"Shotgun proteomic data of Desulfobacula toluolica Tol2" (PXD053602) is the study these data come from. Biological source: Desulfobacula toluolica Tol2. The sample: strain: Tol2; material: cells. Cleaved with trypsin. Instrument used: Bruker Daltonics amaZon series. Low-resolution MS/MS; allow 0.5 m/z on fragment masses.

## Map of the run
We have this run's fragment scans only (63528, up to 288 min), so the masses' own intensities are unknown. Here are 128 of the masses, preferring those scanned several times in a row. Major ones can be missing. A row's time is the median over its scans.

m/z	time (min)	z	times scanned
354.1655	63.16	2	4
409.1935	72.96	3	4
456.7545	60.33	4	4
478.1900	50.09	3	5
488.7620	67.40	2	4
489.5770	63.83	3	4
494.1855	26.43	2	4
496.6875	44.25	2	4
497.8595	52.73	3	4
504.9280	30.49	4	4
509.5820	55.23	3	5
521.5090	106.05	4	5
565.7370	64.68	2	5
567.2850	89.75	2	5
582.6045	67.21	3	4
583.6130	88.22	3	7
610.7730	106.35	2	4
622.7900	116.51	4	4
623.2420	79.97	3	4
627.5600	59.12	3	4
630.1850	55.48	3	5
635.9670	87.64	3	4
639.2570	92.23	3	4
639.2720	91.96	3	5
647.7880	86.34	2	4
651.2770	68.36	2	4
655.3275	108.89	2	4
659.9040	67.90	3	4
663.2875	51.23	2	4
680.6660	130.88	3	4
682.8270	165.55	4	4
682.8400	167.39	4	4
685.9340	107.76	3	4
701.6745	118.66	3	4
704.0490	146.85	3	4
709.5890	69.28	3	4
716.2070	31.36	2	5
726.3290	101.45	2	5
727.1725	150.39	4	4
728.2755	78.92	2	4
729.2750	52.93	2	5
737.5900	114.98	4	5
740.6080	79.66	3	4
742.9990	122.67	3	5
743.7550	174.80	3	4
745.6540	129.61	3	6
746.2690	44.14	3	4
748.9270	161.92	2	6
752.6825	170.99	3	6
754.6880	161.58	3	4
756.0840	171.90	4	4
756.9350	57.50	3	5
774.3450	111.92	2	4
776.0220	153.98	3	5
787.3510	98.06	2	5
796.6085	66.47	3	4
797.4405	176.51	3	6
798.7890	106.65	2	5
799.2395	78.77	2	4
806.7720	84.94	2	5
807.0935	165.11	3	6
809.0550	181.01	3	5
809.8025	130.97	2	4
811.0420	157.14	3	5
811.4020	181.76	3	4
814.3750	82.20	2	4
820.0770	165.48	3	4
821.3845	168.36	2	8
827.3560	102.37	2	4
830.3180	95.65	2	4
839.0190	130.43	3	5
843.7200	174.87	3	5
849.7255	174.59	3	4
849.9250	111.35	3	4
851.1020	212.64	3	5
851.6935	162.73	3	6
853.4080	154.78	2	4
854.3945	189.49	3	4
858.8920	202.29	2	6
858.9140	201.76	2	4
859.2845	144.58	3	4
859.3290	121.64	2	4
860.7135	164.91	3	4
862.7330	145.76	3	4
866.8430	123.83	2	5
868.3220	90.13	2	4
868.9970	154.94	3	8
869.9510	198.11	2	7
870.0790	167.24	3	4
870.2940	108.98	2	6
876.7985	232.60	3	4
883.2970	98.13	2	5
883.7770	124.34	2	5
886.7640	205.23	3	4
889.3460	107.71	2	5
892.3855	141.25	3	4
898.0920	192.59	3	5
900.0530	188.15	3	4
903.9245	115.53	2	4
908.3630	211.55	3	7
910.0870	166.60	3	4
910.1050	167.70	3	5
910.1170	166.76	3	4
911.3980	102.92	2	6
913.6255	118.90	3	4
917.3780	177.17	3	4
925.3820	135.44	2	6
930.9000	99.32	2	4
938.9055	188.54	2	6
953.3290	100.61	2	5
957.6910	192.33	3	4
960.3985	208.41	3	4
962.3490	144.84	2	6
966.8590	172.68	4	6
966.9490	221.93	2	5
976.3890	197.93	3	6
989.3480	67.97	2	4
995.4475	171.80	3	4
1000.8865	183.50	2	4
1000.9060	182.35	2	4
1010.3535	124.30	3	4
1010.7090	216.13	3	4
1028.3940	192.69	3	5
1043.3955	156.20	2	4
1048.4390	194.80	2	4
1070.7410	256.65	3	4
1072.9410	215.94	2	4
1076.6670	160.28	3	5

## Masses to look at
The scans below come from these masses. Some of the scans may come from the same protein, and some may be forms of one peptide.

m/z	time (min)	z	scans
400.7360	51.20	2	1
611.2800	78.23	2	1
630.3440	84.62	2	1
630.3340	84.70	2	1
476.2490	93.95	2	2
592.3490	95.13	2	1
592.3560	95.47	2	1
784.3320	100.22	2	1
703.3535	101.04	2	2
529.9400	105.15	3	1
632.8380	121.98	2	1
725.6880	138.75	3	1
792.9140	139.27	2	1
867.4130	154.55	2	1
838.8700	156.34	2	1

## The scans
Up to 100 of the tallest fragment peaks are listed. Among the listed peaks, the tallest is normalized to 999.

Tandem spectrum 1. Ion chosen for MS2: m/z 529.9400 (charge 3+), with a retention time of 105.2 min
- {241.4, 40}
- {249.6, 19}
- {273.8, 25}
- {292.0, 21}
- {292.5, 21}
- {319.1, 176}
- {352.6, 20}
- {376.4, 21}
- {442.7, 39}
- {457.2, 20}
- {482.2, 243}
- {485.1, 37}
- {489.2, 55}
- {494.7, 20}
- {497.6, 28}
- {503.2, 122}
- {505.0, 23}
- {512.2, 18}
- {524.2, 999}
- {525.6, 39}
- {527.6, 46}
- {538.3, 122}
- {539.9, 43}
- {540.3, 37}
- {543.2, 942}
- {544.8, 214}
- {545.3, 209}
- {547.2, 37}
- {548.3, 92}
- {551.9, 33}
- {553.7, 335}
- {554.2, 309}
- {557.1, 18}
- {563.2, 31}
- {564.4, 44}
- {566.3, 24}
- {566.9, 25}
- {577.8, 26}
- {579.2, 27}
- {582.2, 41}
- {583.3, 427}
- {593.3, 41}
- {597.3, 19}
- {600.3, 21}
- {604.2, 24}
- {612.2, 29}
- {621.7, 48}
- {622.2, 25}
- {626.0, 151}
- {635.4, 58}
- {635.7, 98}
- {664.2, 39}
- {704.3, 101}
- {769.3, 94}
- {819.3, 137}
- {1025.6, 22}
Peaks accounted for:
mz,ion
319.1,y3
482.2,y4
583.3,y5
769.3,y6
442.7,y7 2+
548.3,b5
704.3,b7
819.3,b8
503.2,b9 2+
553.7,b10 2+
635.7,b11 2+
544.8,b10-H2O 2+
524.2,parent-H2O 3+
What it could be: {"ILHLAGVDWTYGSR": "99%"}
From: Conserved uncharacterized CCG domain protein (TOL2_C18950, K0NG09)

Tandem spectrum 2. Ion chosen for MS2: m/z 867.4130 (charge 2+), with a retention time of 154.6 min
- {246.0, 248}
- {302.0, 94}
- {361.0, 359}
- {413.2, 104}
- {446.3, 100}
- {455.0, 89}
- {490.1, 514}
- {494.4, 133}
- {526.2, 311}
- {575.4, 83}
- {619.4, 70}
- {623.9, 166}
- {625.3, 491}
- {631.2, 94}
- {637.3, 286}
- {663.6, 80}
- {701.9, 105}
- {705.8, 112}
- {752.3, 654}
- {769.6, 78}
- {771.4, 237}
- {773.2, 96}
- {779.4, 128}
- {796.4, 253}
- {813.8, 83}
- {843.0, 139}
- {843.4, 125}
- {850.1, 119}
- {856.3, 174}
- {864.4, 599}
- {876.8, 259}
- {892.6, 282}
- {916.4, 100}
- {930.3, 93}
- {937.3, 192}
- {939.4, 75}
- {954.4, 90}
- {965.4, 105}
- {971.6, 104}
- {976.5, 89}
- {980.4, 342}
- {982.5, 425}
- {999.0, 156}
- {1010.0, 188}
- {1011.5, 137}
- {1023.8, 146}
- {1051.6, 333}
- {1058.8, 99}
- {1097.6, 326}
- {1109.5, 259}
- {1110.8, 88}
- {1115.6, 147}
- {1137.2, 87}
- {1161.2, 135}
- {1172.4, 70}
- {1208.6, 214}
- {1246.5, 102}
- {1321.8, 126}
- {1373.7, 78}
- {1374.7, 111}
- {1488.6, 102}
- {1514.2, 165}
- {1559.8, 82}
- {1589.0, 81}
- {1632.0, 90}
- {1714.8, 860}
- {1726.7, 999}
Peaks accounted for:
mz,ion
246.0,y2
361.0,y3
490.1,y4
637.3,y5
752.3,y6
980.4,y8
1109.5,y9
1208.6,y10
413.2,b4
526.2,b5
625.3,b6
982.5,b9
1097.6,b10
1373.7,b12
1488.6,b13
1559.8,b14
619.4,y5-H2O
What it could be: {"LADLLVEDLDFEDAR": "99%"}
From: Nitrite and sulfite reductase 4Fe-4S region protein (TOL2_C07390, K0NIU7)

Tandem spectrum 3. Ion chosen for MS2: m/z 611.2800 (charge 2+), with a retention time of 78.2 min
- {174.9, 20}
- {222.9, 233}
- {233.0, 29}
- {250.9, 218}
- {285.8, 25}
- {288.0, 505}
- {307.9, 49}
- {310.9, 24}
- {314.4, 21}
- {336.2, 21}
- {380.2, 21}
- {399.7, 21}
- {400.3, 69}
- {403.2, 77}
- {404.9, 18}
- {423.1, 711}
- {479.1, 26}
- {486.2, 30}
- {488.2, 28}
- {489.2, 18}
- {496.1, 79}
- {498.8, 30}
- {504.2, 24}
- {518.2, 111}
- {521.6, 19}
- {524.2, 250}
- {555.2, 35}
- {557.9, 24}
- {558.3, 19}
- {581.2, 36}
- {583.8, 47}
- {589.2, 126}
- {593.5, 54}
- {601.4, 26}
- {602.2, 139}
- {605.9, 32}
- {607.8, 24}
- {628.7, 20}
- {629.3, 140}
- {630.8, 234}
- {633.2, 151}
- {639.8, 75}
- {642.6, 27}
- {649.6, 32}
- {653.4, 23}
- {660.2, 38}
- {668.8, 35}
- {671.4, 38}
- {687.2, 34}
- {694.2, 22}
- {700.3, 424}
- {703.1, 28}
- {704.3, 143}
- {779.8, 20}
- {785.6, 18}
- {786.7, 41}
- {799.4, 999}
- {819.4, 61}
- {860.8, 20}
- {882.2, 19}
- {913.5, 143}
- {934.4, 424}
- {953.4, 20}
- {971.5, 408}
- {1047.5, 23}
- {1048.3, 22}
Peaks accounted for:
mz,ion
288.0,y2
403.2,y3
518.2,y4
589.2,y5
799.4,y7
971.5,y9
486.2,y9 2+
250.9,b2
423.1,b4
633.2,b6
704.3,b7
819.4,b8
934.4,b9
1047.5,b10
953.4,y9-H2O
233.0,b2-H2O
602.2,parent-H2O 2+
What it could be: {"SYGDPIADDLR": "99%"}
From: Conserved uncharacterized CCG domain protein (TOL2_C18950, K0NG09)

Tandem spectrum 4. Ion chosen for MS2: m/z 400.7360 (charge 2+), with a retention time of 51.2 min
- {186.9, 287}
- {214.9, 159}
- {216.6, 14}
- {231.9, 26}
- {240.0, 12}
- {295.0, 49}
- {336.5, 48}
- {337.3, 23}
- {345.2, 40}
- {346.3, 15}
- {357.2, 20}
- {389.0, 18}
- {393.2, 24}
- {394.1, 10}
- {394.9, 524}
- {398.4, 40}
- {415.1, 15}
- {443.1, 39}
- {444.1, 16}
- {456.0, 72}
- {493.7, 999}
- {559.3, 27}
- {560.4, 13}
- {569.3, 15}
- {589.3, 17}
Peaks accounted for:
mz,ion
231.9,y2
345.2,y3
559.3,y5
456.0,b5
214.9,y2-NH3
560.4,y5 13C
What it could be: {"GAIDVIGR": "90%"}
From: Aor3: aldehyde ferredoxin oxidoreductase (aor3, K0ND00)

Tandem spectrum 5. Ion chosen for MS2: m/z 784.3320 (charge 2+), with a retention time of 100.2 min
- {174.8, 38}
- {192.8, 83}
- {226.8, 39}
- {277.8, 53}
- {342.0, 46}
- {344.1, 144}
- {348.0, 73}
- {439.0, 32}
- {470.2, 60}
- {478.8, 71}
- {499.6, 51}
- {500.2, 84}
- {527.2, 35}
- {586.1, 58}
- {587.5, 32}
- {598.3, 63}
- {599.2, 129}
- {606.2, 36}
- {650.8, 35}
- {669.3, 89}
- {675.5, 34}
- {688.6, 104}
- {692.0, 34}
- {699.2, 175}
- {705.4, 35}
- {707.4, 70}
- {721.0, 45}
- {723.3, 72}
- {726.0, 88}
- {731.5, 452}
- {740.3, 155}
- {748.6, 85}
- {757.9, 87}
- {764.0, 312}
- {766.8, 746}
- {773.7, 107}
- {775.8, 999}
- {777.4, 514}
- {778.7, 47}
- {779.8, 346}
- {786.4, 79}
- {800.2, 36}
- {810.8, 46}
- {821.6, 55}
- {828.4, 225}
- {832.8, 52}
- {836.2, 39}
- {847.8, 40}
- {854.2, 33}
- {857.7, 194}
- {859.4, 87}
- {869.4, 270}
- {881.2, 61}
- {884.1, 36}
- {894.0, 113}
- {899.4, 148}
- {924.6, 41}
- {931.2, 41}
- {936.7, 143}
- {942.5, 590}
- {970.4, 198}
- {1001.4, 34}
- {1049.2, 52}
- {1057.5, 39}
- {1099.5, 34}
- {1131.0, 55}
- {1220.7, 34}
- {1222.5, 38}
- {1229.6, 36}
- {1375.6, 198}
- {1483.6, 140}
Peaks accounted for:
mz,ion
470.2,y4
598.3,y5
669.3,y6
740.3,y7
869.4,y8
348.0,b3
699.2,b6
828.4,b7
899.4,b8
970.4,b9
1375.6,b12
723.3,y7-NH3
942.5,a9
775.8,parent-H2O 2+
What it could be: {"AFEMGYEAAQNYSS": "99%"}
From: IorB2: indolepyruvate oxidoreductase, subunit B (iorB2, K0NJ66)

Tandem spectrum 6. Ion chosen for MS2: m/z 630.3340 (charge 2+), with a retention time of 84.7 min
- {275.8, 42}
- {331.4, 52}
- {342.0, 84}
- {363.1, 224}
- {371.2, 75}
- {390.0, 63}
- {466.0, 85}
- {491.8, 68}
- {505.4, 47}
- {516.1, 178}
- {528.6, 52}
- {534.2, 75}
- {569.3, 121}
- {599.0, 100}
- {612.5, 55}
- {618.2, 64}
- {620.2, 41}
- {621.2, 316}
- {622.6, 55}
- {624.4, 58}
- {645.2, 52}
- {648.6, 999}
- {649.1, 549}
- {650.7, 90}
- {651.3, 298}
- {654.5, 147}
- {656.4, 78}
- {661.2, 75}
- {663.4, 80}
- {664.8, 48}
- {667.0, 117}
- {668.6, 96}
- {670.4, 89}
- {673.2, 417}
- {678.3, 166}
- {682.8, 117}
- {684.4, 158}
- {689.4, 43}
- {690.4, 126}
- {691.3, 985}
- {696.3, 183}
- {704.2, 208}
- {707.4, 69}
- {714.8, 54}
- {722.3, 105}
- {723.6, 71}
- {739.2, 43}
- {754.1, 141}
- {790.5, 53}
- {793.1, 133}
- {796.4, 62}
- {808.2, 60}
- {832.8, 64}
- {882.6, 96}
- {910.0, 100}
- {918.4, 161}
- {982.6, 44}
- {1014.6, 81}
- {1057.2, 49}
Peaks accounted for:
mz,ion
363.1,y3
691.3,y6
790.5,y7
918.4,y8
342.0,b3
569.3,b5
621.2,parent-H2O 2+
What it could be: {"DIIQVNTLSEK": "95%"}
From: Ion-translocating oxidoreductase complex subunit B (rnfB, K0NK38)

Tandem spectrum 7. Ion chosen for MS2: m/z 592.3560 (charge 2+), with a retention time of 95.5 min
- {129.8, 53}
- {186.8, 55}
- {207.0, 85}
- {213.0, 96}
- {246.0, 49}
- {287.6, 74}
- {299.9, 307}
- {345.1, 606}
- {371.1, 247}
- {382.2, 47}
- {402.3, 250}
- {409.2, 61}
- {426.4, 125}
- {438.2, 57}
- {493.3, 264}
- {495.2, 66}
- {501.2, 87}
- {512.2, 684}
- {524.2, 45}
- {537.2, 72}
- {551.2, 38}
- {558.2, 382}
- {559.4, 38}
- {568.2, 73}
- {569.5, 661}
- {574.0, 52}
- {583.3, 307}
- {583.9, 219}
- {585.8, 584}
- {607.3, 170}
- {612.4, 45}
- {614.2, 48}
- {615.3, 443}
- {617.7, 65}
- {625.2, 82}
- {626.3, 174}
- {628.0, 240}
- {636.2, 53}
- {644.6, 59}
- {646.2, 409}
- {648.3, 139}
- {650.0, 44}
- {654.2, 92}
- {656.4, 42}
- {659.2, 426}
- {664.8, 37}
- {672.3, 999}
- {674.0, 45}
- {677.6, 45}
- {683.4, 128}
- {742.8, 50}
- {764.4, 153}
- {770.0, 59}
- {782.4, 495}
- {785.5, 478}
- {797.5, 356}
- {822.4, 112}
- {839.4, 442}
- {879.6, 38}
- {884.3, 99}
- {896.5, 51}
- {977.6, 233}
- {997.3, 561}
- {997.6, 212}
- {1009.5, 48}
Peaks accounted for:
mz,ion
345.1,y3
402.3,y4
501.2,y5
558.2,y6
615.3,y7
672.3,y8
785.5,y9
884.3,y10
997.3,y11
299.9,b3
512.2,b5
569.5,b6
626.3,b7
683.4,b8
782.4,b9
839.4,b10
896.5,b11
1009.5,b12
551.2,b6-H2O
764.4,b9-H2O
371.1,a4
583.3,parent-H2O 2+
What it could be: {"SVLVIGGGVGGIR": "99%"}
From: HdlA7: heterodisulfide reductase-like protein, iron-sulfur subunit (hdlA7, K0NPG0)

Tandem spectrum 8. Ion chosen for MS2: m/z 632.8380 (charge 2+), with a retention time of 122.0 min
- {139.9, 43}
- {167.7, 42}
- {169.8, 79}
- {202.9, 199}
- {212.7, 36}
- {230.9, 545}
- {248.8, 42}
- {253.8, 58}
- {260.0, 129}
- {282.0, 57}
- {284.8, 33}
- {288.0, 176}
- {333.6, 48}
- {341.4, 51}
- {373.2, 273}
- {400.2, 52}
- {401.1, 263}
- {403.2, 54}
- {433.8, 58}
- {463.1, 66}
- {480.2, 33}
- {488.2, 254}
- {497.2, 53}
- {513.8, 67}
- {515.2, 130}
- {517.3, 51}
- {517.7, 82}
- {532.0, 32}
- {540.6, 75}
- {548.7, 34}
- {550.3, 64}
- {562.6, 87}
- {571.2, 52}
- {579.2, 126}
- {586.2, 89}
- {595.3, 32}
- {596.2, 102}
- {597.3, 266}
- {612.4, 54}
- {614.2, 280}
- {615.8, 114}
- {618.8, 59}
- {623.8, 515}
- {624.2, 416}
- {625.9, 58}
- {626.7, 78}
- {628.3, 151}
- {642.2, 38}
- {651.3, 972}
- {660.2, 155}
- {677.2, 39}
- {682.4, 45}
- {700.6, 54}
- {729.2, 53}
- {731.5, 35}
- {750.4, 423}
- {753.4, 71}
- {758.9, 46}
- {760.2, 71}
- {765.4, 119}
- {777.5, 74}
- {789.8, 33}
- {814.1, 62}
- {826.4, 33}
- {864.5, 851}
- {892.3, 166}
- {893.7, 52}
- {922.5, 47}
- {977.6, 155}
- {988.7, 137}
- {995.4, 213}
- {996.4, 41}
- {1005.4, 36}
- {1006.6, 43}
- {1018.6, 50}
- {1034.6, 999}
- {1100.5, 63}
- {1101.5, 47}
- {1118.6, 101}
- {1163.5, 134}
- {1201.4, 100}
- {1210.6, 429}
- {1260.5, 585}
Peaks accounted for:
mz,ion
373.2,y3
488.2,y4
651.3,y5
750.4,y6
864.5,y7
977.6,y8
1034.6,y9
517.7,y9 2+
1163.5,y10
230.9,b2
288.0,b3
401.1,b4
515.2,b5
614.2,b6
892.3,b8
1005.4,b9
1118.6,b10
497.2,b5-H2O
596.2,b6-H2O
597.3,b6-NH3
760.2,b7-NH3
1100.5,b10-H2O
202.9,a2
586.2,a6
260.0,y2 or a3
623.8,parent-H2O 2+
What it could be: {"TEGLNVYDILK": "99%"}
From: Large ribosomal subunit protein uL4 (rplD, K0NBF3)

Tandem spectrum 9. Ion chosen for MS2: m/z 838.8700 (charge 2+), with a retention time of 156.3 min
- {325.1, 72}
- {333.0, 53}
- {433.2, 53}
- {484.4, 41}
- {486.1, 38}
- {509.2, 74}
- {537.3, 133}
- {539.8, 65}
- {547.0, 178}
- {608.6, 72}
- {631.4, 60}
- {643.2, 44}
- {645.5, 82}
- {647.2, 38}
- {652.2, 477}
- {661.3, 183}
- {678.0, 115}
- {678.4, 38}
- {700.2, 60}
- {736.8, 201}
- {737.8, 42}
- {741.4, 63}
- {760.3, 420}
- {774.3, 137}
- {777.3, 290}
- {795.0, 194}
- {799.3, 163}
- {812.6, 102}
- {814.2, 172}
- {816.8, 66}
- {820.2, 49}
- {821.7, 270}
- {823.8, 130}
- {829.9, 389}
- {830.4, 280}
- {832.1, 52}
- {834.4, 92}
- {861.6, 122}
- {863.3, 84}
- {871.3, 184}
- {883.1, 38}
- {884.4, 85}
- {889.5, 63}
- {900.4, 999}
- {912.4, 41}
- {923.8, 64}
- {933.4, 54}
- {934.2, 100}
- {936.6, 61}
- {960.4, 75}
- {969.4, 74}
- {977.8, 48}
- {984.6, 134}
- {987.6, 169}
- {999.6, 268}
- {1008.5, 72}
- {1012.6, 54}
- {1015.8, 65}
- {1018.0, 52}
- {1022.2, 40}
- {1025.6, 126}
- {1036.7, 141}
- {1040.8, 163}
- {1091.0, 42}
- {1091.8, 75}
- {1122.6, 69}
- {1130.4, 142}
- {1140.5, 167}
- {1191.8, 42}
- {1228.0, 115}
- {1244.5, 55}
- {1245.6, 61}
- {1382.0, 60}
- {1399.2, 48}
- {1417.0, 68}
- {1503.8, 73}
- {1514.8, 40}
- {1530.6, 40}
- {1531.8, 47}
Peaks accounted for:
mz,ion
537.3,y4
652.2,y5
799.3,y6
900.4,y7
999.6,y8
1130.4,y9
1244.5,y10
736.8,y12 2+
433.2,b4
777.3,b7
1025.6,b9
1140.5,b10
1530.6,b13
661.3,b6-NH3
760.3,b7-NH3
1008.5,b9-NH3
1122.6,b10-H2O
829.9,parent-H2O 2+
What it could be: {"GFLDNMVTFDEFNK": "99%"}
From: 2-methylisocitrate lyase (prpB, K0NKR7)

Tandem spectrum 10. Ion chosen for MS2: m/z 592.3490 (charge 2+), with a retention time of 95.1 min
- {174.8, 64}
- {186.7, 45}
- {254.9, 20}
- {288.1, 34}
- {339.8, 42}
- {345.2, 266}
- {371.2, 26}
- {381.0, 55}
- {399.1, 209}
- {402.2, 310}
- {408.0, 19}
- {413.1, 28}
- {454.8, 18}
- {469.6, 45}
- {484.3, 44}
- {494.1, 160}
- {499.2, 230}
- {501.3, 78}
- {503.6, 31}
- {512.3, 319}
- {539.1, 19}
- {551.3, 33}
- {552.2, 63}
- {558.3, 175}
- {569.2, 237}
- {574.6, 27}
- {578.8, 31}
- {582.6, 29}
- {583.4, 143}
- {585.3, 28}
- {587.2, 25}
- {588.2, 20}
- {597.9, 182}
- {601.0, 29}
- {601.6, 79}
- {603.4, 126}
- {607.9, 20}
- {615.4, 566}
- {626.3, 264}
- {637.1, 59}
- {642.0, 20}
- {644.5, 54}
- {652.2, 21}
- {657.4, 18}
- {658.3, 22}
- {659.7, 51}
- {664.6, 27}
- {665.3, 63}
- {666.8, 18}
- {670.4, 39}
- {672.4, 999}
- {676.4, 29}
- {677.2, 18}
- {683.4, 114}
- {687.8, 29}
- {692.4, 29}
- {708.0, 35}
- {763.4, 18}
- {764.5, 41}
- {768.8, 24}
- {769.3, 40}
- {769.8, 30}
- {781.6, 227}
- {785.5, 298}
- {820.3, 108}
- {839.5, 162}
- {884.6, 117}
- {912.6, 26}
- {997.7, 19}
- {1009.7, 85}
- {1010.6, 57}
The same precursor as scan 7 and at about the same time. The peaks in common include that scan's y3, y4, y5, y6, y7, y8, y9 and y10.
Peaks accounted for:
mz,ion
288.1,y2
345.2,y3
402.2,y4
501.3,y5
558.3,y6
615.4,y7
672.4,y8
785.5,y9
884.6,y10
499.2,y11 2+
399.1,b4
512.3,b5
569.2,b6
626.3,b7
683.4,b8
839.5,b10
1009.7,b12
551.3,b6-H2O
665.3,b8-H2O
764.5,b9-H2O
371.2,a4
583.4,parent-H2O 2+
1010.6,b12 13C
What it could be: {"SVLVIGGGVGGIR": "99%"}
From: HdlA7: heterodisulfide reductase-like protein, iron-sulfur subunit (hdlA7, K0NPG0)

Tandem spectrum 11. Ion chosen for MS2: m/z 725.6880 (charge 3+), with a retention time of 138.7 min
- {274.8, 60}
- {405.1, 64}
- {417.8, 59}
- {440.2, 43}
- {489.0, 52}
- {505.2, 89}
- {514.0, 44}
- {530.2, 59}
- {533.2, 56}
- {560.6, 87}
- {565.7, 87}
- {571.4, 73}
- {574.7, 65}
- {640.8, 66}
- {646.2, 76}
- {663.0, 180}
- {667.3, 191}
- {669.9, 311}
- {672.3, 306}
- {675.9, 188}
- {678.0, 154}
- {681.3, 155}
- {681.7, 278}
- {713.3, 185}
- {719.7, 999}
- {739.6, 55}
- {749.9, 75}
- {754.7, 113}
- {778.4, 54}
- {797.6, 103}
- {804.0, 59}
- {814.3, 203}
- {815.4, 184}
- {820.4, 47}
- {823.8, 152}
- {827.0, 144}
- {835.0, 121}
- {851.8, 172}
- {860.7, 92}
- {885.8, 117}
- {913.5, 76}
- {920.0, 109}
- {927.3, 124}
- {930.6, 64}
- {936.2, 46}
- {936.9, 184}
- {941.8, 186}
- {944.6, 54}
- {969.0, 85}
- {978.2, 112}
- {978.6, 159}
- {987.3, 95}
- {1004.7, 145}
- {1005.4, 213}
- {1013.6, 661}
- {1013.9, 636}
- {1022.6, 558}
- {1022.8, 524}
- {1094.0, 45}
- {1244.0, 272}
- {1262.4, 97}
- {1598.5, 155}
Peaks accounted for:
mz,ion
530.2,y5
667.3,y6
814.3,y7
913.5,y8
885.8,y16 2+
941.8,y17 2+
574.7,b10 2+
1262.4,b11
681.7,b12 2+
754.7,b13 2+
823.8,b14 2+
936.9,b16 2+
987.3,b17 2+
1022.6,b18 2+
672.3,b12-H2O 2+
978.2,b17-H2O 2+
1013.6,b18-H2O 2+
778.4,a7
565.7,b10-H2O 2+ or y15-H2O 3+
719.7,parent-H2O 3+
What it could be: {"EYLGDDLKDVNVFHPETAL": "99%"}
From: Conserved uncharacterized CCG domain protein (TOL2_C18950, K0NG09)

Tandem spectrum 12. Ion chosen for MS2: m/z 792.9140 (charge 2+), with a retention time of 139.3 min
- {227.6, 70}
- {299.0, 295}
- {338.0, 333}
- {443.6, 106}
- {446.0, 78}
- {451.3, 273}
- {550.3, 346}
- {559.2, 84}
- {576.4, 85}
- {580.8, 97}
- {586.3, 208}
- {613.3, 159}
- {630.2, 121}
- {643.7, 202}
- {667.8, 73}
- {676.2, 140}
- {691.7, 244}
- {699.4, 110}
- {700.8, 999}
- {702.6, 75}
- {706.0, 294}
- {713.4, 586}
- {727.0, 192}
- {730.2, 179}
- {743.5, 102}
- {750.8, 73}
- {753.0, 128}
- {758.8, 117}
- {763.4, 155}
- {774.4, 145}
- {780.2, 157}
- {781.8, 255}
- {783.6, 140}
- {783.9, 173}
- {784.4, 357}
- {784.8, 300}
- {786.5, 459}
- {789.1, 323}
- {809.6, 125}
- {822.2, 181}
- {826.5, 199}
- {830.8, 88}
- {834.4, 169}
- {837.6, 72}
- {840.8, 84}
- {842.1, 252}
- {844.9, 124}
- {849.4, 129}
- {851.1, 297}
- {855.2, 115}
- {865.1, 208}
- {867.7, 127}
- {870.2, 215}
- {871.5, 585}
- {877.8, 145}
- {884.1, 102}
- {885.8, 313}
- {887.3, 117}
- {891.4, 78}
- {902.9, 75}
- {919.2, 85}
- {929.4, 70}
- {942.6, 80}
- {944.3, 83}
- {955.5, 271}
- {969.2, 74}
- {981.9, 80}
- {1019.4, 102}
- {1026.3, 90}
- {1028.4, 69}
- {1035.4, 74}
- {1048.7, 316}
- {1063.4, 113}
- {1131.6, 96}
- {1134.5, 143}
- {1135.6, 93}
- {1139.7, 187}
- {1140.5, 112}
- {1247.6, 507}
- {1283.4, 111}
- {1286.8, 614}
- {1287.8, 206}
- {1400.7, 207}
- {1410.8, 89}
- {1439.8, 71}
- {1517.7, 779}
Peaks accounted for:
mz,ion
338.0,y2
451.3,y3
550.3,y4
713.4,y5
826.5,y6
955.5,y7
1026.3,y8
1286.8,y10
643.7,y10 2+
1400.7,y11
700.8,y11 2+
299.0,b3
559.2,b5
630.2,b6
1035.4,b9
1134.5,b10
1247.6,b11
1410.8,b12
613.3,b6-NH3
783.9,parent-H2O 2+
784.8,parent-NH3 2+
1135.6,b10 13C
1287.8,y10 13C
What it could be: {"AINPYAEIYVLYR": "99%"}
From: HdlA7: heterodisulfide reductase-like protein, iron-sulfur subunit (hdlA7, K0NPG0)

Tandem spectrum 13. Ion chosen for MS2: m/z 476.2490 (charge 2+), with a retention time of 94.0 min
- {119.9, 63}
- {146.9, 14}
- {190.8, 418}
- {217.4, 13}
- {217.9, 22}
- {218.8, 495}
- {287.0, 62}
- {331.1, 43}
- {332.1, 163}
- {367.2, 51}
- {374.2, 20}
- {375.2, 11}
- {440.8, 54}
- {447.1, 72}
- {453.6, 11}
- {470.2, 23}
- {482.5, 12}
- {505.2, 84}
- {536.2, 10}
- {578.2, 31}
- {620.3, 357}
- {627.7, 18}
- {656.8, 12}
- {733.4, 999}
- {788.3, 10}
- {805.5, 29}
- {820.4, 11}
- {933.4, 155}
Peaks accounted for:
mz,ion
374.2,y3
505.2,y4
620.3,y5
733.4,y6
367.2,y6 2+
440.8,y7 2+
218.8,b2
332.1,b3
447.1,b4
578.2,b5
805.5,b7
190.8,a2
119.9,immonium F
What it could be: {"AFLDMNLK": "99%"}
From: IorB2: indolepyruvate oxidoreductase, subunit B (iorB2, K0NJ66)

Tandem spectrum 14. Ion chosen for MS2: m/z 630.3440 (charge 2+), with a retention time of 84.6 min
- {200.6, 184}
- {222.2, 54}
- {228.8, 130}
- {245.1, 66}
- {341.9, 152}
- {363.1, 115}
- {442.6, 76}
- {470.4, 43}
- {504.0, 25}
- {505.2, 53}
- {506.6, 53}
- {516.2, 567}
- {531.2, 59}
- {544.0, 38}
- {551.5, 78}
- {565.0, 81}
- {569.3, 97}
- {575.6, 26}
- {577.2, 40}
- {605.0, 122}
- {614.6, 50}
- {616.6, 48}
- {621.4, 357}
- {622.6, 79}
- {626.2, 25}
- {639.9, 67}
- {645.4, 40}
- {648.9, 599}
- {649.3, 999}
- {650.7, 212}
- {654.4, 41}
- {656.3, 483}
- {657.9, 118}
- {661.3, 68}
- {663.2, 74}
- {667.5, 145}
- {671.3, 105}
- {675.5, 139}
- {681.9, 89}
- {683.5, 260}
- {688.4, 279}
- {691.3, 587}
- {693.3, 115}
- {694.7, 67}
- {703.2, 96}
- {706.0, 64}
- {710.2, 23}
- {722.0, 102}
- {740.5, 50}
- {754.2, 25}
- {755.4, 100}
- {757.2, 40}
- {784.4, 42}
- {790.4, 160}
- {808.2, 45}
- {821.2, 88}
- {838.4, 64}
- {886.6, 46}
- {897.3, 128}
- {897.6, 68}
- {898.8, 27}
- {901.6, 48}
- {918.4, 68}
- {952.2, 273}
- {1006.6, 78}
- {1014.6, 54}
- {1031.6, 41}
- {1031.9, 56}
Same precursor as scan 6 and at about the same time. Shared peaks include that scan's b3, b5, y3, y6, y7 and y8.
Peaks accounted for:
mz,ion
363.1,y3
577.2,y5
691.3,y6
790.4,y7
918.4,y8
1031.6,y9
516.2,y9 2+
228.8,b2
341.9,b3
470.4,b4
569.3,b5
683.5,b6
784.4,b7
897.3,b8
621.4,parent-H2O 2+
What it could be: {"DIIQVNTLSEK": "99%"}
From: Ion-translocating oxidoreductase complex subunit B (rnfB, K0NK38)

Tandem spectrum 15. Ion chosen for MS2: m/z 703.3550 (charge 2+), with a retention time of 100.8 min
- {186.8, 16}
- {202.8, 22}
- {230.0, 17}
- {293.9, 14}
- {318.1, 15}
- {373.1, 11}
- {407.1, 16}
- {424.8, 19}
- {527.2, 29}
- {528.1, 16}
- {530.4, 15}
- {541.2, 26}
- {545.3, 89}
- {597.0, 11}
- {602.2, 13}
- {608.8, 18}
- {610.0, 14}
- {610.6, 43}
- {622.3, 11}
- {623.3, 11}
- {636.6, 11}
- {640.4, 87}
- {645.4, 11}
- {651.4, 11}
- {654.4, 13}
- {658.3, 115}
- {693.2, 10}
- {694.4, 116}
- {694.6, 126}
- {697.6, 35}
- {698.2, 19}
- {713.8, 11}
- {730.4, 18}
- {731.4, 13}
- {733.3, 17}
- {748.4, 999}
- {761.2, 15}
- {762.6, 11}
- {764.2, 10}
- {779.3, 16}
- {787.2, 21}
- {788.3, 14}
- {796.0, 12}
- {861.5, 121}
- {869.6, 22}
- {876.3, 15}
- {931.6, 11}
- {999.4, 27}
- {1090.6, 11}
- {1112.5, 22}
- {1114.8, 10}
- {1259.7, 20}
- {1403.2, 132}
Peaks accounted for:
mz,ion
748.4,y6
861.5,y7
610.6,y10 2+
545.3,b5
658.3,b6
999.4,b9
1112.5,b10
1259.7,b11
527.2,b5-H2O
640.4,b6-H2O
694.6,parent-H2O 2+
What it could be: {"VSETQLPDEIFK": "99%"}
From: Large ribosomal subunit protein uL4 (rplD, K0NBF3)

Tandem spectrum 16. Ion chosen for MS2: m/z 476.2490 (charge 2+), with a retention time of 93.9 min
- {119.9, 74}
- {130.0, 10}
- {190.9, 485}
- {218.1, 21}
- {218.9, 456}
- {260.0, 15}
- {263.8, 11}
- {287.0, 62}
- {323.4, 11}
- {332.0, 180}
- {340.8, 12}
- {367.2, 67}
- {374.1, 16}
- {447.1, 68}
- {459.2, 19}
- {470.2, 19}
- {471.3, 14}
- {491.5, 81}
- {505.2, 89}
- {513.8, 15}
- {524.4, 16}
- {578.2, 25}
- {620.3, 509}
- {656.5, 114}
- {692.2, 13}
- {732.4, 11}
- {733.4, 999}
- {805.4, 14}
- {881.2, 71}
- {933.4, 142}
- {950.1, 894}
The same precursor as scan 13 and at about the same time. Recurring here: scan 13's b3, b4, b5, b7, y4, y5, y6 and y6 2+.
Peaks accounted for:
mz,ion
505.2,y4
620.3,y5
733.4,y6
367.2,y6 2+
218.9,b2
332.0,b3
447.1,b4
578.2,b5
692.2,b6
805.4,b7
190.9,a2
119.9,immonium F
What it could be: {"AFLDMNLK": "99%"}
From: IorB2: indolepyruvate oxidoreductase, subunit B (iorB2, K0NJ66)

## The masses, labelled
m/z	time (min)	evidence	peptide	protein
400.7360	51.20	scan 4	GAIDVIGR	aor3
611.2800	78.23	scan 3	SYGDPIADDLR	Conserved uncharacterized CCG domain protein (K0NG09)
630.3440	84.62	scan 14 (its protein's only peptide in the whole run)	DIIQVNTLSEK	rnfB (rests on one peptide)
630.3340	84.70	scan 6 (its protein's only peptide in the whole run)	DIIQVNTLSEK	rnfB (rests on one peptide)
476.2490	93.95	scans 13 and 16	AFLDMNLK	iorB2
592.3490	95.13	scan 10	SVLVIGGGVGGIR	hdlA7
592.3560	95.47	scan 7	SVLVIGGGVGGIR	hdlA7
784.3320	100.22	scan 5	AFEMGYEAAQNYSS	iorB2
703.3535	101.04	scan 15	VSETQLPDEIFK	rplD
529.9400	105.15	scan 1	ILHLAGVDWTYGSR	Conserved uncharacterized CCG domain protein (K0NG09)
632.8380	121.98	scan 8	TEGLNVYDILK	rplD
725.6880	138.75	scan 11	EYLGDDLKDVNVFHPETAL	Conserved uncharacterized CCG domain protein (K0NG09)
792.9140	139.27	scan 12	AINPYAEIYVLYR	hdlA7
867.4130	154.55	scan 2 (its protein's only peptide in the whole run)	LADLLVEDLDFEDAR	Nitrite and sulfite reductase 4Fe-4S region protein (K0NIU7) (rests on one peptide)
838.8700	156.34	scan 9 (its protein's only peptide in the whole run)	GFLDNMVTFDEFNK	prpB (rests on one peptide)

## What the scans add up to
- Scans 1, 3 and 11: 3 peptides of Conserved uncharacterized CCG domain protein (TOL2_C18950, K0NG09). These scans cover residues 191-204, 309-319 and 422-440 of its 440 residues.
- Scans 5, 13 and 16: 2 peptides of IorB2: indolepyruvate oxidoreductase, subunit B (iorB2, K0NJ66). These scans cover residues 178-199 of its 199 residues.
- Scans 7, 10 and 12: 2 peptides of HdlA7: heterodisulfide reductase-like protein, iron-sulfur subunit (hdlA7, K0NPG0). These scans cover residues 23-35 and 788-800 of its 1023 residues.
- Scans 8 and 15: 2 peptides of Large ribosomal subunit protein uL4 (rplD, K0NBF3). These scans cover residues 14-25 and 177-187 of its 206 residues.